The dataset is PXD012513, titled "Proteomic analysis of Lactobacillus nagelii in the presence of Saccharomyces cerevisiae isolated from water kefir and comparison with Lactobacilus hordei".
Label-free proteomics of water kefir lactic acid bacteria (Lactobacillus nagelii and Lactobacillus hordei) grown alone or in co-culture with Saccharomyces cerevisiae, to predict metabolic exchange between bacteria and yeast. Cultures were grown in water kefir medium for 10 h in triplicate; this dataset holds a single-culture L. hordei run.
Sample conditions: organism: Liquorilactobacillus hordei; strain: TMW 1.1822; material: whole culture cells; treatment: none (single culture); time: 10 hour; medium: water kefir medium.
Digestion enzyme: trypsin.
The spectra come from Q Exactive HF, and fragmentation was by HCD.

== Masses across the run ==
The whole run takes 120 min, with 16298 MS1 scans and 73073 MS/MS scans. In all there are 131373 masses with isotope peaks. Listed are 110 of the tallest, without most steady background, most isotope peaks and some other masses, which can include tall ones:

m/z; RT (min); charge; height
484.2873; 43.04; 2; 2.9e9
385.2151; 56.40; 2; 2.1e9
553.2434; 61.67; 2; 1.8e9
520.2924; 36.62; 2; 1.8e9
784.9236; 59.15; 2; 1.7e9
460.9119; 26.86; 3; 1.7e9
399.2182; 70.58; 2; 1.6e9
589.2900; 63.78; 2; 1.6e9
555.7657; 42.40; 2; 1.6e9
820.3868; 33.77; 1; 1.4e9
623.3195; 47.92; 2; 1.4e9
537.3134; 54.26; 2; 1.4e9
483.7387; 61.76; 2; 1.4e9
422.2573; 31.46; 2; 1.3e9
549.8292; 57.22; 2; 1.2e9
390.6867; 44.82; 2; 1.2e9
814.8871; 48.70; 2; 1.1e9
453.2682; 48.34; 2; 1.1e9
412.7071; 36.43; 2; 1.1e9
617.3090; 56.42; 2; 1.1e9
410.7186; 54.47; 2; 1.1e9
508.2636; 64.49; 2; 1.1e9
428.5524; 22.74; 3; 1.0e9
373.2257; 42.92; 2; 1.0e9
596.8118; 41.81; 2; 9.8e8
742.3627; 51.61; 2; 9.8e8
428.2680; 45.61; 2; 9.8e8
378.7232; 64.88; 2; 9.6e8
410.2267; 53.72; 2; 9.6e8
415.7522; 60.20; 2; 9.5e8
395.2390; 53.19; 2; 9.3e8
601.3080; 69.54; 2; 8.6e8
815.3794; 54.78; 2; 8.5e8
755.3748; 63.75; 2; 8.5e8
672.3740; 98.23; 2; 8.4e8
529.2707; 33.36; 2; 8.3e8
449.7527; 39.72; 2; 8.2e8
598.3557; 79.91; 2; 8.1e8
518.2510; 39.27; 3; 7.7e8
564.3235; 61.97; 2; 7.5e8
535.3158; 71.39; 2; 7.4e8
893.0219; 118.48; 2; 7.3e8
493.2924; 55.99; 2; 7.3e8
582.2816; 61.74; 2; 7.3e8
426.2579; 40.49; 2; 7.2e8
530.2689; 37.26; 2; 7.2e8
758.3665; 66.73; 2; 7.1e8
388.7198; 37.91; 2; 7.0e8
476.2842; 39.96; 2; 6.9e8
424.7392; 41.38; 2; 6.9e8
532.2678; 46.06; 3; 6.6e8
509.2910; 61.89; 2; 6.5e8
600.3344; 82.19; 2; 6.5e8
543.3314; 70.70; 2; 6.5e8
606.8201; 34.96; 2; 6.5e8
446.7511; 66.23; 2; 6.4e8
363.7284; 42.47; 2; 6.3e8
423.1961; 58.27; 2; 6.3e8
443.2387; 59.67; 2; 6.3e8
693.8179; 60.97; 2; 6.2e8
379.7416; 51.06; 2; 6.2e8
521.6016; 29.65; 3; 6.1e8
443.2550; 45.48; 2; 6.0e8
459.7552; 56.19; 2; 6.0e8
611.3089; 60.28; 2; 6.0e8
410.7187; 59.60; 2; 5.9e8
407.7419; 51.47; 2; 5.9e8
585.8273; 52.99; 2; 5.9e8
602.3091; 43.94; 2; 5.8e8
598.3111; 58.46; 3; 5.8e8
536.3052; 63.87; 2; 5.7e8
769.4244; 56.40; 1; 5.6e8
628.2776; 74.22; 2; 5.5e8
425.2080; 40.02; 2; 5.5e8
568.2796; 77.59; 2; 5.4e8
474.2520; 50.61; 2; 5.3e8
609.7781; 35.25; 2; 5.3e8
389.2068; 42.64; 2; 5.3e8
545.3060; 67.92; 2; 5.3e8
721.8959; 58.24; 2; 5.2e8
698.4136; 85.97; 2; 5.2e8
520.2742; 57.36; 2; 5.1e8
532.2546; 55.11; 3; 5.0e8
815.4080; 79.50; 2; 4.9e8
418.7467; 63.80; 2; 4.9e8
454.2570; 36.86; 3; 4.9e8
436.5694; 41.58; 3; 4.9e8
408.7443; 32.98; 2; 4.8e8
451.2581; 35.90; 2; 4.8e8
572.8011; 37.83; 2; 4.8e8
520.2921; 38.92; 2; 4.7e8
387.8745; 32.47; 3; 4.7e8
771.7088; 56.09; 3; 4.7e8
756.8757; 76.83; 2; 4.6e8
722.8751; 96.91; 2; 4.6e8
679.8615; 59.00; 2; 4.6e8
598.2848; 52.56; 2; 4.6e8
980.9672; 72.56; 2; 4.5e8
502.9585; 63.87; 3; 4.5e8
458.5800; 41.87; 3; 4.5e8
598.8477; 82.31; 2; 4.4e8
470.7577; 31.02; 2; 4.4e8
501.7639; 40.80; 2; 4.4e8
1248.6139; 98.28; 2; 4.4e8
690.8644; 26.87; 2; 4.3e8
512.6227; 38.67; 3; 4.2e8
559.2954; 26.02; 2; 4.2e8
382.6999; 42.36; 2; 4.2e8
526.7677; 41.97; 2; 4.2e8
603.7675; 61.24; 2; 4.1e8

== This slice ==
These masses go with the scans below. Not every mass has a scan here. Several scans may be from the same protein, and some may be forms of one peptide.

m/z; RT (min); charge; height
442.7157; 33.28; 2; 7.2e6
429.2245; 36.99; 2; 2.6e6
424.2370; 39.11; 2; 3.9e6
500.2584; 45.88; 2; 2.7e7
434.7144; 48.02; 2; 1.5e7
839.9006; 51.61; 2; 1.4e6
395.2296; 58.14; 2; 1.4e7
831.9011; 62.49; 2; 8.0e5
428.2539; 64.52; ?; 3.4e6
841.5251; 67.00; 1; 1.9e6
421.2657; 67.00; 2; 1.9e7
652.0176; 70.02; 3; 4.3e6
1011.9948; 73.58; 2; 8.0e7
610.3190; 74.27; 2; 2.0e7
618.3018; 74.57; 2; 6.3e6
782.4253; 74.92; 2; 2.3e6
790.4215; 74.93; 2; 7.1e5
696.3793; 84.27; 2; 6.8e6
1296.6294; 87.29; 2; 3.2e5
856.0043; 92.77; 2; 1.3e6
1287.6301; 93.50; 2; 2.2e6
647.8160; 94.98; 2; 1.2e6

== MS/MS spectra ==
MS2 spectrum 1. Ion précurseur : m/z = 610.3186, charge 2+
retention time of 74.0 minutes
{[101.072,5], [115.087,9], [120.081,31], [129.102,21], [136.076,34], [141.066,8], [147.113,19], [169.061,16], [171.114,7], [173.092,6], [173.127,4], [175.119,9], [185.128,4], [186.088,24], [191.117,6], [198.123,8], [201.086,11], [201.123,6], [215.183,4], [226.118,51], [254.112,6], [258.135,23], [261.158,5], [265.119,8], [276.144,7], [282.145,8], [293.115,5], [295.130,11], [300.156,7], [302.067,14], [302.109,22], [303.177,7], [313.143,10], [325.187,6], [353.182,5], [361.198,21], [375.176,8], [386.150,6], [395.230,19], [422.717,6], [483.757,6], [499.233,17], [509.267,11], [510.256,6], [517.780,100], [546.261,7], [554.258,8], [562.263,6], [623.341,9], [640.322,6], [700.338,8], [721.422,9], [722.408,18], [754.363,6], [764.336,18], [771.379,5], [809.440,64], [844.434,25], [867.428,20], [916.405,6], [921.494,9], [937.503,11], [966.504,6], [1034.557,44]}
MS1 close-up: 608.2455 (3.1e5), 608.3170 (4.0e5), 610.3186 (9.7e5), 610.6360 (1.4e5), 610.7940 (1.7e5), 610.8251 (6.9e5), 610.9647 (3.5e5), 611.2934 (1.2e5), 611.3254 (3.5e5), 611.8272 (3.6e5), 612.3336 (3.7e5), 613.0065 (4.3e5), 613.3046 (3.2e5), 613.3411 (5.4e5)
Potential peptides:
  ANPQSVIDTFK (99%)
From: Short-chain dehydrogenase (BSQ49_10045, A0A3Q8CAG1, Liquorilactobacillus hordei)
Identified fragments:
{[101.072,5] imm(Q), [115.087,9] unknown, [120.081,31] imm(F), [129.102,21] y1-H2O, [136.076,34] unknown, [141.066,8] unknown, [147.113,19] y1, [169.061,16] b2-NH3, [171.114,7] unknown, [173.092,6] unknown, [173.127,4] unknown, [175.119,9] unknown, [185.128,4] unknown, [186.088,24] b2, [191.117,6] unknown, [198.123,8] internal PQ-CO, [201.086,11] unknown, [201.123,6] unknown, [215.183,4] unknown, [226.118,51] internal PQ, [254.112,6] unknown, [258.135,23] unknown, [261.158,5] unknown, [265.119,8] unknown, [276.144,7] unknown, [282.145,8] unknown, [293.115,5] unknown, [295.130,11] unknown, [300.156,7] unknown, [302.067,14] unknown, [302.109,22] unknown, [303.177,7] unknown, [313.143,10] unknown, [325.187,6] unknown, [353.182,5] unknown, [361.198,21] unknown, [375.176,8] unknown, [386.150,6] unknown, [395.230,19] y3, [422.717,6] unknown, [483.757,6] unknown, [499.233,17] unknown, [509.267,11] y9-NH3++, [510.256,6] y4, [517.780,100] y9++, [546.261,7] unknown, [554.258,8] unknown, [562.263,6] unknown, [623.341,9] y5, [640.322,6] unknown, [700.338,8] unknown, [721.422,9] unknown, [722.408,18] y6, [754.363,6] unknown, [764.336,18] unknown, [771.379,5] unknown, [809.440,64] y7, [844.434,25] unknown, [867.428,20] unknown, [916.405,6] unknown, [921.494,9] unknown, [937.503,11] y8, [966.504,6] unknown, [1034.557,44] y9}

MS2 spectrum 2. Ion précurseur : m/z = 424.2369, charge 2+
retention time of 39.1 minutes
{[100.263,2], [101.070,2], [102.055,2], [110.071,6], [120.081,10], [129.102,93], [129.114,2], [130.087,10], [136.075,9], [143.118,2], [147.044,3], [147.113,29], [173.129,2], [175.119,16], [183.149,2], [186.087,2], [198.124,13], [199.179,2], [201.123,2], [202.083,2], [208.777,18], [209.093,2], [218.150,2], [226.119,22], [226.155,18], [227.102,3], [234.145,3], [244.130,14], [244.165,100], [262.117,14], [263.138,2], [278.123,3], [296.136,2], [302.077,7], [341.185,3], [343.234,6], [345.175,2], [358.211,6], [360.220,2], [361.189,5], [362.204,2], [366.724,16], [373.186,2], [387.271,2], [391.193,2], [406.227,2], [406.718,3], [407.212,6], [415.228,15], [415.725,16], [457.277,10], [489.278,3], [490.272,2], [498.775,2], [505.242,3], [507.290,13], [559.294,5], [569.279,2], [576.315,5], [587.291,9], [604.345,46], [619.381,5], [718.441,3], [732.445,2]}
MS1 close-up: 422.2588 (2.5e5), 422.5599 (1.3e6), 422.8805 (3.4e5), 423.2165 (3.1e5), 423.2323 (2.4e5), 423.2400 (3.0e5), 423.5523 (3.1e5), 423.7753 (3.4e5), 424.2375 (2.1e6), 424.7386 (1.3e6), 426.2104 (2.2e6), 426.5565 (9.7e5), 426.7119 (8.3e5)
Potential peptides: unknown

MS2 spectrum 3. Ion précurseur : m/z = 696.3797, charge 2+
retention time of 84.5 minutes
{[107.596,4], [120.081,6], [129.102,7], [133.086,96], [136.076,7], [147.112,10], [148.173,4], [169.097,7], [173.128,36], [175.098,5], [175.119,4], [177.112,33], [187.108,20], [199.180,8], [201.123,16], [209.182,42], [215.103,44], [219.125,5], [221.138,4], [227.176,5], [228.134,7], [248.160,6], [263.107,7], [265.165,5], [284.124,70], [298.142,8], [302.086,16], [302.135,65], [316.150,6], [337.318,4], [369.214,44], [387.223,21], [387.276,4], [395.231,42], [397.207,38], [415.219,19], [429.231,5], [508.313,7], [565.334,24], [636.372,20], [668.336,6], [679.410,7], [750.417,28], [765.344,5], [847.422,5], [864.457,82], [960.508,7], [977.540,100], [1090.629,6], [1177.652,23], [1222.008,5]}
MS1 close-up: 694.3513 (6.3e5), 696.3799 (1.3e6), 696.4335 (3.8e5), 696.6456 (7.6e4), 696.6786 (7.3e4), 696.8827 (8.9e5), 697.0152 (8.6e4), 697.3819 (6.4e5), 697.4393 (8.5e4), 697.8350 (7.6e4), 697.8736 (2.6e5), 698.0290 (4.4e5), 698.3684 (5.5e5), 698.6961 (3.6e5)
Potential peptides:
  VDSIINNAGIFTK (99%)
From: Short-chain dehydrogenase (BSQ49_10045, A0A3Q8CAG1, Liquorilactobacillus hordei)
Identified fragments:
{[107.596,4] unknown, [120.081,6] imm(F), [129.102,7] y1-H2O, [133.086,96] unknown, [136.076,7] unknown, [147.112,10] y1, [148.173,4] unknown, [169.097,7] unknown, [173.128,36] internal SI-CO, [175.098,5] unknown, [175.119,4] unknown, [177.112,33] unknown, [187.108,20] a2, [199.180,8] internal II-CO, [201.123,16] internal SI, [209.182,42] unknown, [215.103,44] b2, [219.125,5] unknown, [221.138,4] unknown, [227.176,5] internal II, [228.134,7] internal IN, [248.160,6] y2, [263.107,7] unknown, [265.165,5] unknown, [284.124,70] b3-H2O, [298.142,8] internal DSI-H2O, [302.086,16] unknown, [302.135,65] b3, [316.150,6] internal DSI, [337.318,4] unknown, [369.214,44] unknown, [387.223,21] a4, [387.276,4] unknown, [395.231,42] y3, [397.207,38] b4-H2O, [415.219,19] b4, [429.231,5] unknown, [508.313,7] y4, [565.334,24] y5, [636.372,20] y6, [668.336,6] unknown, [679.410,7] unknown, [750.417,28] y7, [765.344,5] unknown, [847.422,5] unknown, [864.457,82] y8, [960.508,7] y9-NH3, [977.540,100] y9, [1090.629,6] y10, [1177.652,23] y11, [1222.008,5] unknown}

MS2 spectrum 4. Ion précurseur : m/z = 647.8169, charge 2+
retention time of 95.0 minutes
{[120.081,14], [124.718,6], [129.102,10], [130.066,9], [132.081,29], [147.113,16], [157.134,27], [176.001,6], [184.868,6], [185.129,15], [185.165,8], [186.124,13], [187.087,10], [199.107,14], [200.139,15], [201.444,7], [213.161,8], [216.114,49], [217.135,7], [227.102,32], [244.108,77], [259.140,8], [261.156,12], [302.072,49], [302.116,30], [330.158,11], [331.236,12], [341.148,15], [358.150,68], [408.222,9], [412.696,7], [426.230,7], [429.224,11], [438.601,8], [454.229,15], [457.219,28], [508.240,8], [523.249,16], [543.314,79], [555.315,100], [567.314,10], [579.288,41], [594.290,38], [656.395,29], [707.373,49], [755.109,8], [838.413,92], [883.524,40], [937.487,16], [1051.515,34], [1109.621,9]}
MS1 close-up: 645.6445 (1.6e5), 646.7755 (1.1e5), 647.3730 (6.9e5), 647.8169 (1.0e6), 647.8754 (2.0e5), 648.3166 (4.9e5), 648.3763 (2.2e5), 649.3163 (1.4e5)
Potential peptides:
  GWNVMIADFNK (99%)
From: Short-chain dehydrogenase (BSQ49_10045, A0A3Q8CAG1, Liquorilactobacillus hordei)
Identified fragments:
{[120.081,14] imm(F), [124.718,6] unknown, [129.102,10] y1-H2O, [130.066,9] unknown, [132.081,29] unknown, [147.113,16] y1, [157.134,27] unknown, [176.001,6] unknown, [184.868,6] unknown, [185.129,15] unknown, [185.165,8] unknown, [186.124,13] unknown, [187.087,10] unknown, [199.107,14] unknown, [200.139,15] unknown, [201.444,7] unknown, [213.161,8] unknown, [216.114,49] a2, [217.135,7] unknown, [227.102,32] unknown, [244.108,77] b2, [259.140,8] unknown, [261.156,12] y2, [302.072,49] unknown, [302.116,30] unknown, [330.158,11] a3, [331.236,12] unknown, [341.148,15] unknown, [358.150,68] b3, [408.222,9] y3, [412.696,7] unknown, [426.230,7] unknown, [429.224,11] a4, [438.601,8] unknown, [454.229,15] unknown, [457.219,28] b4, [508.240,8] unknown, [523.249,16] y4, [543.314,79] unknown, [555.315,100] unknown, [567.314,10] unknown, [579.288,41] unknown, [594.290,38] y5, [656.395,29] unknown, [707.373,49] y6, [755.109,8] unknown, [838.413,92] y7, [883.524,40] unknown, [937.487,16] y8, [1051.515,34] y9, [1109.621,9] unknown}
Probable co-eluting peptide: IAPENLIPDALK, 2+, precursor 647.37. Ions: b2 185.129, y3 331.236, y5 543.314, y6 656.395, y8 883.524, y10 1109.621

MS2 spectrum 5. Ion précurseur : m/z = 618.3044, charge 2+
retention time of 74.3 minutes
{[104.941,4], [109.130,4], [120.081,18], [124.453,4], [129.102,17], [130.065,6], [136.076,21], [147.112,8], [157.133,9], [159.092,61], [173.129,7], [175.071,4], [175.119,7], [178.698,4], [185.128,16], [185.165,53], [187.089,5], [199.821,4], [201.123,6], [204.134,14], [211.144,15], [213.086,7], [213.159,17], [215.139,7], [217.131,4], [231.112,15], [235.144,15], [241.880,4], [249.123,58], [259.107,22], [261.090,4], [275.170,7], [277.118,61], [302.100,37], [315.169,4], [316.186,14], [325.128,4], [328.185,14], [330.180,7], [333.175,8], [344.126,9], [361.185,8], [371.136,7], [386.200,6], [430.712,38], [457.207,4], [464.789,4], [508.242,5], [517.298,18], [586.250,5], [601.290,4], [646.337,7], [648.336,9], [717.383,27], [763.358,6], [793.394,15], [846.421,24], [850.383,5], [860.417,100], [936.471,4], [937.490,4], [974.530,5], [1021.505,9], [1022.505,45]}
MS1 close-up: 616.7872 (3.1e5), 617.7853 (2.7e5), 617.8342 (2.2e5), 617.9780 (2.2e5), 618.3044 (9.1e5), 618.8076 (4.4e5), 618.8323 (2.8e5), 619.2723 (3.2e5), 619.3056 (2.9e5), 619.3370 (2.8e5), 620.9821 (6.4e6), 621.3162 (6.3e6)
Potential peptides:
  EFVPDMIEQK (99%)
From: Short-chain dehydrogenase (BSQ49_10045, A0A3Q8CAG1, Liquorilactobacillus hordei)
Identified fragments:
{[104.941,4] unknown, [109.130,4] unknown, [120.081,18] imm(F), [124.453,4] unknown, [129.102,17] y1-H2O, [130.065,6] unknown, [136.076,21] unknown, [147.112,8] y1, [157.133,9] unknown, [159.092,61] unknown, [173.129,7] unknown, [175.071,4] unknown, [175.119,7] unknown, [178.698,4] unknown, [185.128,16] unknown, [185.165,53] unknown, [187.089,5] unknown, [199.821,4] unknown, [201.123,6] unknown, [204.134,14] unknown, [211.144,15] unknown, [213.086,7] unknown, [213.159,17] unknown, [215.139,7] unknown, [217.131,4] unknown, [231.112,15] unknown, [235.144,15] unknown, [241.880,4] unknown, [249.123,58] a2, [259.107,22] b2-H2O, [261.090,4] unknown, [275.170,7] y2, [277.118,61] b2, [302.100,37] unknown, [315.169,4] unknown, [316.186,14] unknown, [325.128,4] unknown, [328.185,14] unknown, [330.180,7] unknown, [333.175,8] unknown, [344.126,9] internal PDM, [361.185,8] unknown, [371.136,7] unknown, [386.200,6] y3-H2O, [430.712,38] y7++, [457.207,4] internal PDMI, [464.789,4] unknown, [508.242,5] unknown, [517.298,18] y4, [586.250,5] internal PDMIE, [601.290,4] unknown, [646.337,7] unknown, [648.336,9] y5, [717.383,27] unknown, [763.358,6] y6, [793.394,15] unknown, [846.421,24] unknown, [850.383,5] unknown, [860.417,100] y7, [936.471,4] unknown, [937.490,4] unknown, [974.530,5] unknown, [1021.505,9] unknown, [1022.505,45] unknown}

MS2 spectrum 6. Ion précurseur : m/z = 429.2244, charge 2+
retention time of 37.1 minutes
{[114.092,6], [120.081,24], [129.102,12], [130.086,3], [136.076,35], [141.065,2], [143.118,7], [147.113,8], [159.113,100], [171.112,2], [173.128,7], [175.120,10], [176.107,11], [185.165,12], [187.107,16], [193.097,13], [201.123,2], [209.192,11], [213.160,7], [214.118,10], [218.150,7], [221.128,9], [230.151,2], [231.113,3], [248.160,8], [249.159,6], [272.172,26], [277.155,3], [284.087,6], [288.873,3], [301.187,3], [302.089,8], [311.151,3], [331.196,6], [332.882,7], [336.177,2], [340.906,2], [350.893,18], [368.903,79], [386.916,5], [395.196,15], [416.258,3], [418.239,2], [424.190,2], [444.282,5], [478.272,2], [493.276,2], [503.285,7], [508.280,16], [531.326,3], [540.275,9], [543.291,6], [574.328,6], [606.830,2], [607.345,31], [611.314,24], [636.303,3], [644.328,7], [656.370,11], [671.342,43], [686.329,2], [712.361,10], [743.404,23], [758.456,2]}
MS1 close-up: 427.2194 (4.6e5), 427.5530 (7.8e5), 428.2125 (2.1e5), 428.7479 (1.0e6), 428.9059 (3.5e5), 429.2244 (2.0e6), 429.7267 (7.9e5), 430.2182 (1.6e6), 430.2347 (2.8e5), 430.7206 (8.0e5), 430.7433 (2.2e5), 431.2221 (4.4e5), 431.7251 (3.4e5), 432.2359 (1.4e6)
Potential peptides:
  SVYLM[+15.9949]TK (99%)
From: Short-chain dehydrogenase (BSQ49_10045, A0A3Q8CAG1, Liquorilactobacillus hordei)
Identified fragments:
{[114.092,6] unknown, [120.081,24] unknown, [129.102,12] y1-H2O, [130.086,3] y1-NH3, [136.076,35] imm(Y), [141.065,2] unknown, [143.118,7] unknown, [147.113,8] y1, [159.113,100] a2, [171.112,2] unknown, [173.128,7] unknown, [175.120,10] unknown, [176.107,11] unknown, [185.165,12] unknown, [187.107,16] b2, [193.097,13] unknown, [201.123,2] unknown, [209.192,11] unknown, [213.160,7] unknown, [214.118,10] unknown, [218.150,7] unknown, [221.128,9] unknown, [230.151,2] y2-H2O, [231.113,3] unknown, [248.160,8] y2, [249.159,6] unknown, [272.172,26] unknown, [277.155,3] unknown, [284.087,6] unknown, [288.873,3] unknown, [301.187,3] unknown, [302.089,8] unknown, [311.151,3] unknown, [331.196,6] y3-CH4SO, [332.882,7] unknown, [336.177,2] y5++, [340.906,2] unknown, [350.893,18] unknown, [368.903,79] unknown, [386.916,5] unknown, [395.196,15] y3, [416.258,3] unknown, [418.239,2] unknown, [424.190,2] internal YLM[+15.9949], [444.282,5] y4-CH4SO, [478.272,2] unknown, [493.276,2] unknown, [503.285,7] unknown, [508.280,16] y4, [531.326,3] unknown, [540.275,9] unknown, [543.291,6] unknown, [574.328,6] unknown, [606.830,2] unknown, [607.345,31] y5-CH4SO, [611.314,24] unknown, [636.303,3] unknown, [644.328,7] unknown, [656.370,11] unknown, [671.342,43] y5, [686.329,2] unknown, [712.361,10] unknown, [743.404,23] unknown, [758.456,2] unknown}
Probable co-eluting peptide: ISLNQGPK, 2+, precursor 428.75. Ions: b2 201.123, y3 301.187, y5 543.291, y6 656.370, y7 743.404

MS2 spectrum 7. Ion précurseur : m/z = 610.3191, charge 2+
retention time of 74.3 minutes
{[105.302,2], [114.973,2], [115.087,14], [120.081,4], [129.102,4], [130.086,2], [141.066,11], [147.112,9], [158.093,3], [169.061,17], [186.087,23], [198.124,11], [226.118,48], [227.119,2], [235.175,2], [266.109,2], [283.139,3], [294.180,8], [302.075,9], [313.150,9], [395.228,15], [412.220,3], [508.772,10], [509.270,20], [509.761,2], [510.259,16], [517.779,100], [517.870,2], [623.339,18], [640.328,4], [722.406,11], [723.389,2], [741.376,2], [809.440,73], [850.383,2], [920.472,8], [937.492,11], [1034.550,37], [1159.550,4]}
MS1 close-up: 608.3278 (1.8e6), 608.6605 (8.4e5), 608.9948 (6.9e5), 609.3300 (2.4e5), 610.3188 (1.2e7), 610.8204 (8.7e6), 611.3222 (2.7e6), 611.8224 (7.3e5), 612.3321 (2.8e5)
The same precursor as scan 1 and at about the same time. Shared peaks include that scan's y3, y4, y5, y6, y7, y8, y9 and y9++.
Potential peptides:
  ANPQSVIDTFK (99%)
From: Short-chain dehydrogenase (BSQ49_10045, A0A3Q8CAG1, Liquorilactobacillus hordei)
Identified fragments:
{[105.302,2] unknown, [114.973,2] unknown, [115.087,14] unknown, [120.081,4] imm(F), [129.102,4] y1-H2O, [130.086,2] y1-NH3, [141.066,11] unknown, [147.112,9] y1, [158.093,3] a2, [169.061,17] b2-NH3, [186.087,23] b2, [198.124,11] internal PQ-CO, [226.118,48] internal PQ, [227.119,2] unknown, [235.175,2] unknown, [266.109,2] unknown, [283.139,3] b3, [294.180,8] y2, [302.075,9] unknown, [313.150,9] internal PQS, [395.228,15] y3, [412.220,3] internal PQSV, [508.772,10] y9-H2O++, [509.270,20] y9-NH3++, [509.761,2] unknown, [510.259,16] y4, [517.779,100] y9++, [517.870,2] unknown, [623.339,18] y5, [640.328,4] internal PQSVID, [722.406,11] y6, [723.389,2] unknown, [741.376,2] unknown, [809.440,73] y7, [850.383,2] unknown, [920.472,8] y8-NH3, [937.492,11] y8, [1034.550,37] y9, [1159.550,4] unknown}

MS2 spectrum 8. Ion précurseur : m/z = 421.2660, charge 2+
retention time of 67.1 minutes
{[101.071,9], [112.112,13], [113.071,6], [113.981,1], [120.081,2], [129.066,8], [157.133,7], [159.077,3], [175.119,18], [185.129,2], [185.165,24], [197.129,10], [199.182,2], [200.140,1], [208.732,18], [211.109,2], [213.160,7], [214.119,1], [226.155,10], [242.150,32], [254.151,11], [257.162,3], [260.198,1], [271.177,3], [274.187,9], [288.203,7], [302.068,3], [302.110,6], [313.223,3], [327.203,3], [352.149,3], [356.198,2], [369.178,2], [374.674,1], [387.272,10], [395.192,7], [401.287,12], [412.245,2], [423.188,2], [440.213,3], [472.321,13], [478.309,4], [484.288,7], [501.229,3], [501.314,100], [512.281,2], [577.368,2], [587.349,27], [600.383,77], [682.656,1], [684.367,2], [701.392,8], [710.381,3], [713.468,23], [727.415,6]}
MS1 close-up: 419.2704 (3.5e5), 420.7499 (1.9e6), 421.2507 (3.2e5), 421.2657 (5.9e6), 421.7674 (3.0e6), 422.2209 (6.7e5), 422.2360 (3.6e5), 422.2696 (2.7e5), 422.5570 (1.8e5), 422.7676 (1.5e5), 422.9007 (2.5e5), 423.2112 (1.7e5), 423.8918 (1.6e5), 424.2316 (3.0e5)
Potential peptides:
  GALVNLVR (99%)
From: Short-chain dehydrogenase (BSQ49_10045, A0A3Q8CAG1, Liquorilactobacillus hordei)
Identified fragments:
{[101.071,9] a2, [112.112,13] unknown, [113.071,6] unknown, [113.981,1] unknown, [120.081,2] unknown, [129.066,8] b2, [157.133,7] internal AL-CO, [159.077,3] unknown, [175.119,18] y1, [185.129,2] internal AL, [185.165,24] internal LV-CO, [197.129,10] unknown, [199.182,2] unknown, [200.140,1] unknown, [208.732,18] unknown, [211.109,2] unknown, [213.160,7] internal LV, [214.119,1] internal VN, [226.155,10] unknown, [242.150,32] b3, [254.151,11] unknown, [257.162,3] y2-NH3, [260.198,1] unknown, [271.177,3] unknown, [274.187,9] y2, [288.203,7] unknown, [302.068,3] unknown, [302.110,6] unknown, [313.223,3] unknown, [327.203,3] internal LVN, [352.149,3] unknown, [356.198,2] unknown, [369.178,2] unknown, [374.674,1] unknown, [387.272,10] y3, [395.192,7] unknown, [401.287,12] unknown, [412.245,2] unknown, [423.188,2] unknown, [440.213,3] unknown, [472.321,13] unknown, [478.309,4] unknown, [484.288,7] y4-NH3, [501.229,3] unknown, [501.314,100] y4, [512.281,2] unknown, [577.368,2] unknown, [587.349,27] unknown, [600.383,77] y5, [682.656,1] unknown, [684.367,2] unknown, [701.392,8] unknown, [710.381,3] unknown, [713.468,23] y6, [727.415,6] unknown}

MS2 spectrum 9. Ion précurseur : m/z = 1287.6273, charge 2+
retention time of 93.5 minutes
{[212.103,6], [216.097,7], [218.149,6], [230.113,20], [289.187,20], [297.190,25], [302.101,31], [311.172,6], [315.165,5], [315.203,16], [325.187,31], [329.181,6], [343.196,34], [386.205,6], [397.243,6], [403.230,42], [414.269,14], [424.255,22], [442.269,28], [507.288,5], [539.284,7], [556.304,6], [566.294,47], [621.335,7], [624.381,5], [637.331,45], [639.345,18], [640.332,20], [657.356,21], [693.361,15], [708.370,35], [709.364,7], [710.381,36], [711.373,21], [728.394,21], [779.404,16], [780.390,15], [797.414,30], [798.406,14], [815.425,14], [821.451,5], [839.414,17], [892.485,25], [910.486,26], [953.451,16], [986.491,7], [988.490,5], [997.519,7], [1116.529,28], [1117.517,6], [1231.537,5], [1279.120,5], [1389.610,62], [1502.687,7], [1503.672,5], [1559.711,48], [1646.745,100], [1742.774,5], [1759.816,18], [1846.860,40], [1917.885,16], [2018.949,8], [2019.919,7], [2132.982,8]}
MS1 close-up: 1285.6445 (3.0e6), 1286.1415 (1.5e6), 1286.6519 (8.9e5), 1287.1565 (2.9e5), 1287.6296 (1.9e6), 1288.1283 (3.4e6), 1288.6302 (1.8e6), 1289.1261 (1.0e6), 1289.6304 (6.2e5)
Potential peptides:
  AGTIVNTASISGLTGDYNMAAYNAAK (99%)
From: Short-chain dehydrogenase (BSQ49_10045, A0A3Q8CAG1, Liquorilactobacillus hordei)
Identified fragments:
{[212.103,6] b3-H2O, [216.097,7] internal NT, [218.149,6] y2, [230.113,20] b3, [289.187,20] y3, [297.190,25] unknown, [302.101,31] unknown, [311.172,6] unknown, [315.165,5] internal VNT, [315.203,16] a4, [325.187,31] b4-H2O, [329.181,6] internal GLTG, [343.196,34] b4, [386.205,6] y4-NH3, [397.243,6] unknown, [403.230,42] y4, [414.269,14] a5, [424.255,22] b5-H2O, [442.269,28] b5, [507.288,5] unknown, [539.284,7] b6-NH3, [556.304,6] b6, [566.294,47] y5, [621.335,7] unknown, [624.381,5] unknown, [637.331,45] y6, [639.345,18] b7-H2O, [640.332,20] b7-NH3, [657.356,21] b7, [693.361,15] unknown, [708.370,35] y7, [709.364,7] unknown, [710.381,36] b8-H2O, [711.373,21] b8-NH3, [728.394,21] b8, [779.404,16] unknown, [780.390,15] unknown, [797.414,30] b9-H2O, [798.406,14] b9-NH3, [815.425,14] b9, [821.451,5] unknown, [839.414,17] y8, [892.485,25] unknown, [910.486,26] unknown, [953.451,16] y9, [986.491,7] unknown, [988.490,5] unknown, [997.519,7] b11-H2O, [1116.529,28] unknown, [1117.517,6] unknown, [1231.537,5] y11, [1279.120,5] prec-NH3++, [1389.610,62] y13, [1502.687,7] y14, [1503.672,5] unknown, [1559.711,48] y15, [1646.745,100] y16, [1742.774,5] unknown, [1759.816,18] y17, [1846.860,40] y18, [1917.885,16] y19, [2018.949,8] y20, [2019.919,7] unknown, [2132.982,8] y21}

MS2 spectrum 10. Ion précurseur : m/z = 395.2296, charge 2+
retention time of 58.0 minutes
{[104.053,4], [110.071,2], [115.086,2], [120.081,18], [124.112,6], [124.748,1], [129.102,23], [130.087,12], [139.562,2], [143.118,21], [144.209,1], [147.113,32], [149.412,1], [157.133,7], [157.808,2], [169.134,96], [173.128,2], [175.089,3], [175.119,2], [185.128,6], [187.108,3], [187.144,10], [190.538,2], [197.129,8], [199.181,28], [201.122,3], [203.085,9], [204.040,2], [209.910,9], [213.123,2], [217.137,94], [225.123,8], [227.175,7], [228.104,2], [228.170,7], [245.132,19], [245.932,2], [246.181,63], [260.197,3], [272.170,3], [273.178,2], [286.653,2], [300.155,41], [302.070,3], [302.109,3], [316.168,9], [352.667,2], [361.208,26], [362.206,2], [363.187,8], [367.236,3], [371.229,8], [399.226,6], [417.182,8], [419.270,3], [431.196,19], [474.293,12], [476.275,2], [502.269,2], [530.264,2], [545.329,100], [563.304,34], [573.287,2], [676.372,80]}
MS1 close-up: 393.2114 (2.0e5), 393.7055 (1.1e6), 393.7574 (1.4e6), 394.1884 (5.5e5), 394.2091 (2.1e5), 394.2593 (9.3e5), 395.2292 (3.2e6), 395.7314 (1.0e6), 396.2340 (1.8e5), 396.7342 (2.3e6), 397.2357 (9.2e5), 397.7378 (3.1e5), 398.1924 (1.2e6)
Potential peptides:
  IMAIDVK (99%)
From: Short-chain dehydrogenase (BSQ49_10045, A0A3Q8CAG1, Liquorilactobacillus hordei)
Identified fragments:
{[104.053,4] imm(M), [110.071,2] unknown, [115.086,2] unknown, [120.081,18] unknown, [124.112,6] unknown, [124.748,1] unknown, [129.102,23] y1-H2O, [130.087,12] y1-NH3, [139.562,2] unknown, [143.118,21] unknown, [144.209,1] unknown, [147.113,32] y1, [149.412,1] unknown, [157.133,7] internal AI-CO, [157.808,2] unknown, [169.134,96] unknown, [173.128,2] unknown, [175.089,3] internal MA-CO, [175.119,2] unknown, [185.128,6] internal AI, [187.108,3] unknown, [187.144,10] unknown, [190.538,2] unknown, [197.129,8] unknown, [199.181,28] unknown, [201.122,3] unknown, [203.085,9] internal MA, [204.040,2] unknown, [209.910,9] unknown, [213.123,2] unknown, [217.137,94] a2, [225.123,8] unknown, [227.175,7] unknown, [228.104,2] unknown, [228.170,7] y2-H2O, [245.132,19] b2, [245.932,2] unknown, [246.181,63] y2, [260.197,3] unknown, [272.170,3] unknown, [273.178,2] unknown, [286.653,2] unknown, [300.155,41] internal AID, [302.070,3] unknown, [302.109,3] unknown, [316.168,9] b3, [352.667,2] unknown, [361.208,26] y3, [362.206,2] unknown, [363.187,8] unknown, [367.236,3] unknown, [371.229,8] unknown, [399.226,6] internal AIDV, [417.182,8] unknown, [419.270,3] unknown, [431.196,19] internal MAID, [474.293,12] y4, [476.275,2] unknown, [502.269,2] unknown, [530.264,2] unknown, [545.329,100] y5, [563.304,34] unknown, [573.287,2] unknown, [676.372,80] y6}

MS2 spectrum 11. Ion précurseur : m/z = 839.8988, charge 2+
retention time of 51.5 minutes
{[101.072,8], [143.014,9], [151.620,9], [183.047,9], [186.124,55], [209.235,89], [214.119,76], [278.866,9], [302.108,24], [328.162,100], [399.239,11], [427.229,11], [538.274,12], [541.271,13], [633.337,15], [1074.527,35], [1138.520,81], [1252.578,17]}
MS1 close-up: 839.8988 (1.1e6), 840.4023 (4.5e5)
Potential peptides:
  VNNVNPGPTM[+15.9949]TPM[+15.9949]FK (90%)
From: Short-chain dehydrogenase (BSQ49_10045, A0A3Q8CAG1, Liquorilactobacillus hordei)
Identified fragments:
{[101.072,8] unknown, [143.014,9] unknown, [151.620,9] unknown, [183.047,9] unknown, [186.124,55] a2, [209.235,89] unknown, [214.119,76] b2, [278.866,9] unknown, [302.108,24] unknown, [328.162,100] b3, [399.239,11] a4, [427.229,11] b4, [538.274,12] y4, [541.271,13] b5, [633.337,15] unknown, [1074.527,35] y10-CH4SO, [1138.520,81] y10, [1252.578,17] y11}

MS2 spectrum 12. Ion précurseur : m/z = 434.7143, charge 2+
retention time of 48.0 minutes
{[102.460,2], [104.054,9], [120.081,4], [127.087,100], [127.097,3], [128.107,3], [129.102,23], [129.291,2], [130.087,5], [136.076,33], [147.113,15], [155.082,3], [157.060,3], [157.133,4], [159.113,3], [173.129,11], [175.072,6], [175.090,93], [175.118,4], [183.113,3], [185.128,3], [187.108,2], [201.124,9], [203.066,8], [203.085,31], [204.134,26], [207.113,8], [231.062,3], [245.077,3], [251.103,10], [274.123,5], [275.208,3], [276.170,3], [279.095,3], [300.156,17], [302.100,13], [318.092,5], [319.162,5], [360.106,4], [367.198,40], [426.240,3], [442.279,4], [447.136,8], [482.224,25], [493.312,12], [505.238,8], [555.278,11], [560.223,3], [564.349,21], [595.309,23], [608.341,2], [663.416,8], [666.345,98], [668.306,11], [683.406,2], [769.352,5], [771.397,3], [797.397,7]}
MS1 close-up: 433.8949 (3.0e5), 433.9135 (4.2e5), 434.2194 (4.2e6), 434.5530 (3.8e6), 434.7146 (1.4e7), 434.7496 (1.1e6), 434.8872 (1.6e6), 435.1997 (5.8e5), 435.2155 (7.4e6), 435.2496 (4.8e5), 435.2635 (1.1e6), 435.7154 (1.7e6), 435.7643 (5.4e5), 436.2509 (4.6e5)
Potential peptides:
  AMALDYGK (99%)
From: Short-chain dehydrogenase (BSQ49_10045, A0A3Q8CAG1, Liquorilactobacillus hordei)
Identified fragments:
{[102.460,2] unknown, [104.054,9] imm(M), [120.081,4] unknown, [127.087,100] unknown, [127.097,3] unknown, [128.107,3] unknown, [129.102,23] y1-H2O, [129.291,2] unknown, [130.087,5] y1-NH3, [136.076,33] imm(Y), [147.113,15] y1, [155.082,3] unknown, [157.060,3] unknown, [157.133,4] internal AL-CO, [159.113,3] unknown, [173.129,11] unknown, [175.072,6] unknown, [175.090,93] a2, [175.118,4] unknown, [183.113,3] unknown, [185.128,3] internal AL, [187.108,2] y2-NH3, [201.124,9] unknown, [203.066,8] unknown, [203.085,31] b2, [204.134,26] y2, [207.113,8] unknown, [231.062,3] unknown, [245.077,3] unknown, [251.103,10] internal DY-CO, [274.123,5] b3, [275.208,3] unknown, [276.170,3] unknown, [279.095,3] internal DY, [300.156,17] internal ALD, [302.100,13] unknown, [318.092,5] unknown, [319.162,5] unknown, [360.106,4] unknown, [367.198,40] y3, [426.240,3] unknown, [442.279,4] unknown, [447.136,8] unknown, [482.224,25] y4, [493.312,12] unknown, [505.238,8] unknown, [555.278,11] unknown, [560.223,3] unknown, [564.349,21] unknown, [595.309,23] y5, [608.341,2] unknown, [663.416,8] unknown, [666.345,98] y6, [668.306,11] unknown, [683.406,2] unknown, [769.352,5] unknown, [771.397,3] unknown, [797.397,7] unknown}

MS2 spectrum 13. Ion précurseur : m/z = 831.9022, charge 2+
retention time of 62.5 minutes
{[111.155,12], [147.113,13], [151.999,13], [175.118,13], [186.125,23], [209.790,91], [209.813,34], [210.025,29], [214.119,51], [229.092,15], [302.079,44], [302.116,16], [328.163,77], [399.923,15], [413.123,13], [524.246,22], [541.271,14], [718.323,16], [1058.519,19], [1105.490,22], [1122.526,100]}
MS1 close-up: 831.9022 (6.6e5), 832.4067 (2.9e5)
Relative to scan 11, this peptide measures about 15.99 Da lighter. The peaks in common include scan 11's b2, b3 and b5. Shifted by that mass: that scan's y10 to 1122.526.
Potential peptides:
  VNNVNPGPTM[+15.9949]TPMFK (55%)
  VNNVNPGPTMTPM[+15.9949]FK (30%)
From: Short-chain dehydrogenase (BSQ49_10045, A0A3Q8CAG1, Liquorilactobacillus hordei)
Identified fragments (first sequence):
{[111.155,12] unknown, [147.113,13] y1, [151.999,13] unknown, [175.118,13] unknown, [186.125,23] a2, [209.790,91] unknown, [209.813,34] unknown, [210.025,29] unknown, [214.119,51] b2, [229.092,15] internal NN, [302.079,44] unknown, [302.116,16] unknown, [328.163,77] b3, [399.923,15] unknown, [413.123,13] unknown, [524.246,22] b5-NH3, [541.271,14] b5, [718.323,16] unknown, [1058.519,19] unknown, [1105.490,22] unknown, [1122.526,100] y10}

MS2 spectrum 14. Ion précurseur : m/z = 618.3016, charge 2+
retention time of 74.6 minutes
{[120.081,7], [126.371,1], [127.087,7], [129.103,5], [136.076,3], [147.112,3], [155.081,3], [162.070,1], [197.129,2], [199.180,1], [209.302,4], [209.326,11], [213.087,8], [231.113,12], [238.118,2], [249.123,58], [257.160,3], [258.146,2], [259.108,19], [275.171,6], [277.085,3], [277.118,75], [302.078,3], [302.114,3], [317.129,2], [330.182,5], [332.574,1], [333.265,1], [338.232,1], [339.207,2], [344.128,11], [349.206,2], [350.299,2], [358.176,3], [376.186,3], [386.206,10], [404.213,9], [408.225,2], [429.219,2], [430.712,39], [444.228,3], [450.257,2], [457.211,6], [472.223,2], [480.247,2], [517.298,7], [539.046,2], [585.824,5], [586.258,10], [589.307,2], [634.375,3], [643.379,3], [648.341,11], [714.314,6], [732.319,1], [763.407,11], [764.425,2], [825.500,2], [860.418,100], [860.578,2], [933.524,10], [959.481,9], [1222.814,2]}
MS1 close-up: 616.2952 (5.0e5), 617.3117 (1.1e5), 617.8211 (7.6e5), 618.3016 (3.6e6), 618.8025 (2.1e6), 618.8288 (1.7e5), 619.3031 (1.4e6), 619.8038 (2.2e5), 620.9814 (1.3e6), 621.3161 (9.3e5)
Same precursor as scan 5 and at about the same time. Shared peaks include scan 5's b2, y1, y2, y4, y5, y7 and y7++.
Potential peptides:
  EFVPDMIEQK (99%)
From: Short-chain dehydrogenase (BSQ49_10045, A0A3Q8CAG1, Liquorilactobacillus hordei)
Identified fragments:
{[120.081,7] imm(F), [126.371,1] unknown, [127.087,7] unknown, [129.103,5] y1-H2O, [136.076,3] unknown, [147.112,3] y1, [155.081,3] unknown, [162.070,1] unknown, [197.129,2] internal VP, [199.180,1] unknown, [209.302,4] unknown, [209.326,11] unknown, [213.087,8] internal PD, [231.113,12] unknown, [238.118,2] unknown, [249.123,58] a2, [257.160,3] y2-H2O, [258.146,2] y2-NH3, [259.108,19] b2-H2O, [275.171,6] y2, [277.085,3] unknown, [277.118,75] b2, [302.078,3] unknown, [302.114,3] unknown, [317.129,2] unknown, [330.182,5] unknown, [332.574,1] unknown, [333.265,1] unknown, [338.232,1] unknown, [339.207,2] unknown, [344.128,11] internal PDM, [349.206,2] unknown, [350.299,2] unknown, [358.176,3] b3-H2O, [376.186,3] b3, [386.206,10] y3-H2O, [404.213,9] y3, [408.225,2] unknown, [429.219,2] unknown, [430.712,39] y7++, [444.228,3] unknown, [450.257,2] unknown, [457.211,6] internal PDMI, [472.223,2] unknown, [480.247,2] y8++, [517.298,7] y4, [539.046,2] unknown, [585.824,5] unknown, [586.258,10] internal PDMIE, [589.307,2] unknown, [634.375,3] unknown, [643.379,3] unknown, [648.341,11] y5, [714.314,6] internal PDMIEQ, [732.319,1] unknown, [763.407,11] unknown, [764.425,2] unknown, [825.500,2] unknown, [860.418,100] y7, [860.578,2] unknown, [933.524,10] unknown, [959.481,9] y8, [1222.814,2] unknown}
Probable co-eluting peptide: GPM[+15.9949]GLEALTTTK, 2+, precursor 617.82. Ions: b2 155.081, b3 302.114, y3 349.206, y4 450.257, b5 472.223, y6 634.375, y9 933.524

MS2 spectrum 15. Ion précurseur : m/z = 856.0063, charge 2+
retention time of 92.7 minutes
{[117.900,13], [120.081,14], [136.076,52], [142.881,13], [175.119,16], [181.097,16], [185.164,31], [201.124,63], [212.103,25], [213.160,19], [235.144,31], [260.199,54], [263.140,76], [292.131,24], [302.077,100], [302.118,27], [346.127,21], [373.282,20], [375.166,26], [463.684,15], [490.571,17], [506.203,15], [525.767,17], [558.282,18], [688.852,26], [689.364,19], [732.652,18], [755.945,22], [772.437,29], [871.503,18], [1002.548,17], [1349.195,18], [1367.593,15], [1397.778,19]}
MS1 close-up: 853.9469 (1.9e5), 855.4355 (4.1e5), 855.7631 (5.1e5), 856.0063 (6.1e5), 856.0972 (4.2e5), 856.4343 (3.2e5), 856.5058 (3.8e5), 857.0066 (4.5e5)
Potential peptides: no reliable match

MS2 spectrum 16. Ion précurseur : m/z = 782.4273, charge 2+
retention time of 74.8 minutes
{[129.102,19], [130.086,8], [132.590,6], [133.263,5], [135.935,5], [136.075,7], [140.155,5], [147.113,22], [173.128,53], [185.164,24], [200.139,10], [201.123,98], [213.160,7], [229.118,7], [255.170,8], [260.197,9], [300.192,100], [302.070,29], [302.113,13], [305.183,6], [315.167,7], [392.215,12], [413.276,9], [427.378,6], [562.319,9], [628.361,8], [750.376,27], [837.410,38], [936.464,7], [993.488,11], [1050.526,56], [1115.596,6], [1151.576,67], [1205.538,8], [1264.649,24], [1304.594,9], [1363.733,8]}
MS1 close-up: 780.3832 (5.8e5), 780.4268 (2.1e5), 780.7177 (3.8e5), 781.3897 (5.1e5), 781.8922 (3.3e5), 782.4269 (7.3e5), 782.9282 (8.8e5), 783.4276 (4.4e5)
Potential peptides:
  TVVITGGVSGMGLSASK (99%)
From: Short-chain dehydrogenase (BSQ49_10045, A0A3Q8CAG1, Liquorilactobacillus hordei)
Identified fragments:
{[129.102,19] y1-H2O, [130.086,8] y1-NH3, [132.590,6] unknown, [133.263,5] unknown, [135.935,5] unknown, [136.075,7] unknown, [140.155,5] unknown, [147.113,22] y1, [173.128,53] a2, [185.164,24] internal VI-CO, [200.139,10] unknown, [201.123,98] b2, [213.160,7] internal VI, [229.118,7] unknown, [255.170,8] unknown, [260.197,9] unknown, [300.192,100] b3, [302.070,29] unknown, [302.113,13] unknown, [305.183,6] y3, [315.167,7] internal TGGV, [392.215,12] y4, [413.276,9] b4, [427.378,6] unknown, [562.319,9] y6, [628.361,8] b7, [750.376,27] y8, [837.410,38] y9, [936.464,7] y10, [993.488,11] y11, [1050.526,56] y12, [1115.596,6] unknown, [1151.576,67] y13, [1205.538,8] unknown, [1264.649,24] y14, [1304.594,9] unknown, [1363.733,8] y15}

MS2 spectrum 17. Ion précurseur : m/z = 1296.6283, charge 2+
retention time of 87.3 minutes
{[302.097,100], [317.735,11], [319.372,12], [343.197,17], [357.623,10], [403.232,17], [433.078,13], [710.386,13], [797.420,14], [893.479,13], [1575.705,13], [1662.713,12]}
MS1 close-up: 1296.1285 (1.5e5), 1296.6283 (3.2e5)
Potential peptides:
  AGTIVNTASISGLTGDYNM[+15.9949]AAYNAAK selected as M+2 (60%)
From: Short-chain dehydrogenase (BSQ49_10045, A0A3Q8CAG1, Liquorilactobacillus hordei), if the peptide is right
Identified fragments:
{[302.097,100] unknown, [317.735,11] unknown, [319.372,12] unknown, [343.197,17] b4, [357.623,10] unknown, [403.232,17] y4, [433.078,13] unknown, [710.386,13] b8-H2O, [797.420,14] b9-H2O, [893.479,13] unknown, [1575.705,13] y15, [1662.713,12] y16}

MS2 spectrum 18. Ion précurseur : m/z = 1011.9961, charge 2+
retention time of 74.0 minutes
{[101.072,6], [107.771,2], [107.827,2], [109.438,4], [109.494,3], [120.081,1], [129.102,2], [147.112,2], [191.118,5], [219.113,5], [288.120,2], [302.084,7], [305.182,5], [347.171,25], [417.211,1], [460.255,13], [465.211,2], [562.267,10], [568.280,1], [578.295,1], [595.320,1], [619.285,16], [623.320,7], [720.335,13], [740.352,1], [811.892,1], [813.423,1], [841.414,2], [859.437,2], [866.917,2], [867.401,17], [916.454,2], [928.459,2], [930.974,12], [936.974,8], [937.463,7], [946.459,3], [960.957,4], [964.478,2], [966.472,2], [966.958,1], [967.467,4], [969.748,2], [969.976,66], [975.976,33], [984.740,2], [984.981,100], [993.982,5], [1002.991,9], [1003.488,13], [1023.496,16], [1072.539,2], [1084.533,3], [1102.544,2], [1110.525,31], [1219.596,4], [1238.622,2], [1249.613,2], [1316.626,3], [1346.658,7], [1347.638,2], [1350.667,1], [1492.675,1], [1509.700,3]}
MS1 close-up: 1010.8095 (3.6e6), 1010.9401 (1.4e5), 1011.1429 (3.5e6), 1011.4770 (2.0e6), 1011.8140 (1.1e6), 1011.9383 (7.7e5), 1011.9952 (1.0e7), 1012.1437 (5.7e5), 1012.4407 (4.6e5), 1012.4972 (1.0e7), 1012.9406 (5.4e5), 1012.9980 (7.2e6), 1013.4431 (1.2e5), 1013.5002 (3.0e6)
Potential peptides: none found

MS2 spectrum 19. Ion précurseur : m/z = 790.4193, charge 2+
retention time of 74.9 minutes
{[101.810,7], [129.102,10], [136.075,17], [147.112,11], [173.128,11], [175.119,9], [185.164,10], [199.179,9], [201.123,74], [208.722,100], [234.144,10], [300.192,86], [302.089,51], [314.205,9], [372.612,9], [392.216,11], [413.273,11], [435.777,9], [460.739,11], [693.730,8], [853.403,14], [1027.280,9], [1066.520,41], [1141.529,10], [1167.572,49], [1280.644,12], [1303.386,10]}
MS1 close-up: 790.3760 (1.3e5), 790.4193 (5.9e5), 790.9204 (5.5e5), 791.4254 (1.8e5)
Compared with scan 16, the neutral mass is about 15.98 Da heavier. The peaks in common include scan 16's b2, b3, b4, y1 and y4. Shifted by that mass: that scan's y9 to 853.403, y12 to 1066.520, y13 to 1167.572, y14 to 1280.644.
Potential peptides:
  TVVITGGVSGM[+15.9949]GLSASK (99%)
From: Short-chain dehydrogenase (BSQ49_10045, A0A3Q8CAG1, Liquorilactobacillus hordei)
Identified fragments:
{[101.810,7] unknown, [129.102,10] y1-H2O, [136.075,17] unknown, [147.112,11] y1, [173.128,11] a2, [175.119,9] unknown, [185.164,10] unknown, [199.179,9] unknown, [201.123,74] b2, [208.722,100] unknown, [234.144,10] y2, [300.192,86] b3, [302.089,51] unknown, [314.205,9] internal VIT, [372.612,9] unknown, [392.216,11] y4, [413.273,11] b4, [435.777,9] unknown, [460.739,11] unknown, [693.730,8] unknown, [853.403,14] y9, [1027.280,9] unknown, [1066.520,41] y12, [1141.529,10] unknown, [1167.572,49] y13, [1280.644,12] y14, [1303.386,10] unknown}

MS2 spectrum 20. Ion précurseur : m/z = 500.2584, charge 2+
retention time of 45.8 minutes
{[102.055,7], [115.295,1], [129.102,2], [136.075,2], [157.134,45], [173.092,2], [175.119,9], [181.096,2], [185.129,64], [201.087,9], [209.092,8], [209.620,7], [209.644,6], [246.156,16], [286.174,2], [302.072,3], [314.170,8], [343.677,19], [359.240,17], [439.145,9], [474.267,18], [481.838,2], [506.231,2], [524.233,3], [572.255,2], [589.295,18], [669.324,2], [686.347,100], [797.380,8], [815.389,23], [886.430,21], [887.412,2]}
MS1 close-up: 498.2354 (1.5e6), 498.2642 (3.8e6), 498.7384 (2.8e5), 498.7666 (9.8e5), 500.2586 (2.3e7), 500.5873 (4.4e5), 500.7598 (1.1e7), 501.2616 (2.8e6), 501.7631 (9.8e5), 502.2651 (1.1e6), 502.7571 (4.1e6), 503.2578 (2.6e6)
Potential peptides:
  LAEPDDIAR (99%)
From: Short-chain dehydrogenase (BSQ49_10045, A0A3Q8CAG1, Liquorilactobacillus hordei)
Identified fragments:
{[102.055,7] imm(E), [115.295,1] unknown, [129.102,2] unknown, [136.075,2] unknown, [157.134,45] a2, [173.092,2] internal AE-CO, [175.119,9] y1, [181.096,2] unknown, [185.129,64] b2, [201.087,9] internal AE, [209.092,8] unknown, [209.620,7] unknown, [209.644,6] unknown, [246.156,16] y2, [286.174,2] a3, [302.072,3] unknown, [314.170,8] b3, [343.677,19] y6++, [359.240,17] y3, [439.145,9] unknown, [474.267,18] y4, [481.838,2] unknown, [506.231,2] unknown, [524.233,3] unknown, [572.255,2] unknown, [589.295,18] y5, [669.324,2] y6-NH3, [686.347,100] y6, [797.380,8] y7-H2O, [815.389,23] y7, [886.430,21] y8, [887.412,2] unknown}

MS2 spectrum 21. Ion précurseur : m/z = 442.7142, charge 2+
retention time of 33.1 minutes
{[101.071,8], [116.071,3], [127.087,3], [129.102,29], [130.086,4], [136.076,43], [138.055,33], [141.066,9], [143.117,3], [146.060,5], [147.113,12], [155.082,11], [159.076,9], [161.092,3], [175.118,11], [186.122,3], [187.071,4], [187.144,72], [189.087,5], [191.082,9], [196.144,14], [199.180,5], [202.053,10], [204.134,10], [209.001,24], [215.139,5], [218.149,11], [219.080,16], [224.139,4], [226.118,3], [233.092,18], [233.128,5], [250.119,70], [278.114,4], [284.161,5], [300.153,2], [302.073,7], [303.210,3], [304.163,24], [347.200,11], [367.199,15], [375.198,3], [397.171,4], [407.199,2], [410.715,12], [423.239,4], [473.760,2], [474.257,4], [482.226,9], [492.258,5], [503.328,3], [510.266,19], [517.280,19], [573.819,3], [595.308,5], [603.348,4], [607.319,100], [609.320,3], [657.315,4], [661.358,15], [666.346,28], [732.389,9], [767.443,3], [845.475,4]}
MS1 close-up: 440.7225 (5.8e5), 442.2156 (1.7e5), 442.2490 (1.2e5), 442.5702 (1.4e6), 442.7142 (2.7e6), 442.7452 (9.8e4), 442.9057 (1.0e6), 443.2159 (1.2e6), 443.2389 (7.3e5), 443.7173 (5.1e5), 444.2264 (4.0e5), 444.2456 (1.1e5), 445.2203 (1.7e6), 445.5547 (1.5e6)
Compared with scan 12, this peptide measures about 16.00 Da heavier. Shared peaks include that scan's y1, y2, y3, y4, y5 and y6. Moved by the same mass: that scan's b2 to 219.080.
Potential peptides:
  AM[+15.9949]ALDYGK (99%)
From: Short-chain dehydrogenase (BSQ49_10045, A0A3Q8CAG1, Liquorilactobacillus hordei)
Identified fragments:
{[101.071,8] unknown, [116.071,3] unknown, [127.087,3] unknown, [129.102,29] y1-H2O, [130.086,4] y1-NH3, [136.076,43] imm(Y), [138.055,33] unknown, [141.066,9] unknown, [143.117,3] unknown, [146.060,5] unknown, [147.113,12] y1, [155.082,11] b2-CH4SO, [159.076,9] unknown, [161.092,3] unknown, [175.118,11] unknown, [186.122,3] y2-H2O, [187.071,4] unknown, [187.144,72] unknown, [189.087,5] unknown, [191.082,9] unknown, [196.144,14] unknown, [199.180,5] unknown, [202.053,10] unknown, [204.134,10] y2, [209.001,24] unknown, [215.139,5] unknown, [218.149,11] unknown, [219.080,16] b2, [224.139,4] unknown, [226.118,3] b3-CH4SO, [233.092,18] unknown, [233.128,5] unknown, [250.119,70] unknown, [278.114,4] unknown, [284.161,5] unknown, [300.153,2] unknown, [302.073,7] unknown, [303.210,3] unknown, [304.163,24] unknown, [347.200,11] unknown, [367.199,15] y3, [375.198,3] y7-CH4SO++, [397.171,4] unknown, [407.199,2] y7++, [410.715,12] prec-CH4SO++, [423.239,4] unknown, [473.760,2] unknown, [474.257,4] unknown, [482.226,9] y4, [492.258,5] unknown, [503.328,3] unknown, [510.266,19] unknown, [517.280,19] unknown, [573.819,3] unknown, [595.308,5] y5, [603.348,4] unknown, [607.319,100] unknown, [609.320,3] unknown, [657.315,4] unknown, [661.358,15] unknown, [666.346,28] y6, [732.389,9] unknown, [767.443,3] unknown, [845.475,4] unknown}

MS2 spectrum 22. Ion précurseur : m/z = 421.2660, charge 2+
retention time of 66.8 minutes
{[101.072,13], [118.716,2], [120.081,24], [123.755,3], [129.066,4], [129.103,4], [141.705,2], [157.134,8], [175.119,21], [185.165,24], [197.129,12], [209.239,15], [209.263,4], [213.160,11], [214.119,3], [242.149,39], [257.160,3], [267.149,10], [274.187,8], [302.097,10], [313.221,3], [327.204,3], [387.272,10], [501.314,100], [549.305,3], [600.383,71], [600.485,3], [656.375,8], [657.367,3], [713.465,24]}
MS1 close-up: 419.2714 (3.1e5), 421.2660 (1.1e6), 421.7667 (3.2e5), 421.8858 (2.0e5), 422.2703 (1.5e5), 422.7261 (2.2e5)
The same precursor as scan 8 and at about the same time. The peaks in common include that scan's b2, b3, y1, y2, y3, y4, y5 and y6.
Potential peptides:
  GALVNLVR (99%)
From: Short-chain dehydrogenase (BSQ49_10045, A0A3Q8CAG1, Liquorilactobacillus hordei)
Identified fragments:
{[101.072,13] a2, [118.716,2] unknown, [120.081,24] unknown, [123.755,3] unknown, [129.066,4] b2, [129.103,4] unknown, [141.705,2] unknown, [157.134,8] unknown, [175.119,21] y1, [185.165,24] internal LV-CO, [197.129,12] unknown, [209.239,15] unknown, [209.263,4] unknown, [213.160,11] internal LV, [214.119,3] internal VN, [242.149,39] b3, [257.160,3] y2-NH3, [267.149,10] unknown, [274.187,8] y2, [302.097,10] unknown, [313.221,3] unknown, [327.204,3] internal LVN, [387.272,10] y3, [501.314,100] y4, [549.305,3] unknown, [600.383,71] y5, [600.485,3] unknown, [656.375,8] unknown, [657.367,3] unknown, [713.465,24] y6}

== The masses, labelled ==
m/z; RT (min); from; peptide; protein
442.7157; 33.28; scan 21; AM[+15.9949]ALDYGK; Short-chain dehydrogenase (A0A3Q8CAG1)
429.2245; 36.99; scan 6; SVYLM[+15.9949]TK; Short-chain dehydrogenase (A0A3Q8CAG1)
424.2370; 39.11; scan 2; no label; -
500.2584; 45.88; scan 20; LAEPDDIAR; Short-chain dehydrogenase (A0A3Q8CAG1)
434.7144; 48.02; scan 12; AMALDYGK; Short-chain dehydrogenase (A0A3Q8CAG1)
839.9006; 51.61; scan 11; VNNVNPGPTM[+15.9949]TPM[+15.9949]FK; Short-chain dehydrogenase (A0A3Q8CAG1)
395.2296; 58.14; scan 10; IMAIDVK; Short-chain dehydrogenase (A0A3Q8CAG1)
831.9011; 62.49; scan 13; VNNVNPGPTM[+15.9949]TPMFK (site uncertain); Short-chain dehydrogenase (A0A3Q8CAG1)
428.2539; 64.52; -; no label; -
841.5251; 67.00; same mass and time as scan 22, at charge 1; GALVNLVR; Short-chain dehydrogenase (A0A3Q8CAG1)
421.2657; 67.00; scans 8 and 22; GALVNLVR; Short-chain dehydrogenase (A0A3Q8CAG1)
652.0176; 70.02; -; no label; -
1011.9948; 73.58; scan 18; no label; -
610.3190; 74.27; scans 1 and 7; ANPQSVIDTFK; Short-chain dehydrogenase (A0A3Q8CAG1)
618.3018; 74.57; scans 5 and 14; EFVPDMIEQK; Short-chain dehydrogenase (A0A3Q8CAG1)
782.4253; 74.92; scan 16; TVVITGGVSGMGLSASK; Short-chain dehydrogenase (A0A3Q8CAG1)
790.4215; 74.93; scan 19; TVVITGGVSGM[+15.9949]GLSASK; Short-chain dehydrogenase (A0A3Q8CAG1)
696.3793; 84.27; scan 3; VDSIINNAGIFTK; Short-chain dehydrogenase (A0A3Q8CAG1)
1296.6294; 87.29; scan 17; AGTIVNTASISGLTGDYNM[+15.9949]AAYNAAK selected as M+2 (uncertain); Short-chain dehydrogenase (A0A3Q8CAG1), if the peptide is right
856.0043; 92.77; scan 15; no label; -
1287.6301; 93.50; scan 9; AGTIVNTASISGLTGDYNMAAYNAAK; Short-chain dehydrogenase (A0A3Q8CAG1)
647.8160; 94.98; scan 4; GWNVMIADFNK; Short-chain dehydrogenase (A0A3Q8CAG1)

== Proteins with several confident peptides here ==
- Scans 1, 3, 4, 5, 6, 7, 8, 9, 10, 11, 12, 13, 14, 16, 19, 20, 21 and 22: 12 peptides of Short-chain dehydrogenase (BSQ49_10045, A0A3Q8CAG1, Liquorilactobacillus hordei). These scans cover residues 4-20, 26-36, 82-94, 108-173, 178-203 and 211-219 of its 253 residues. Scan 17 may belong here too.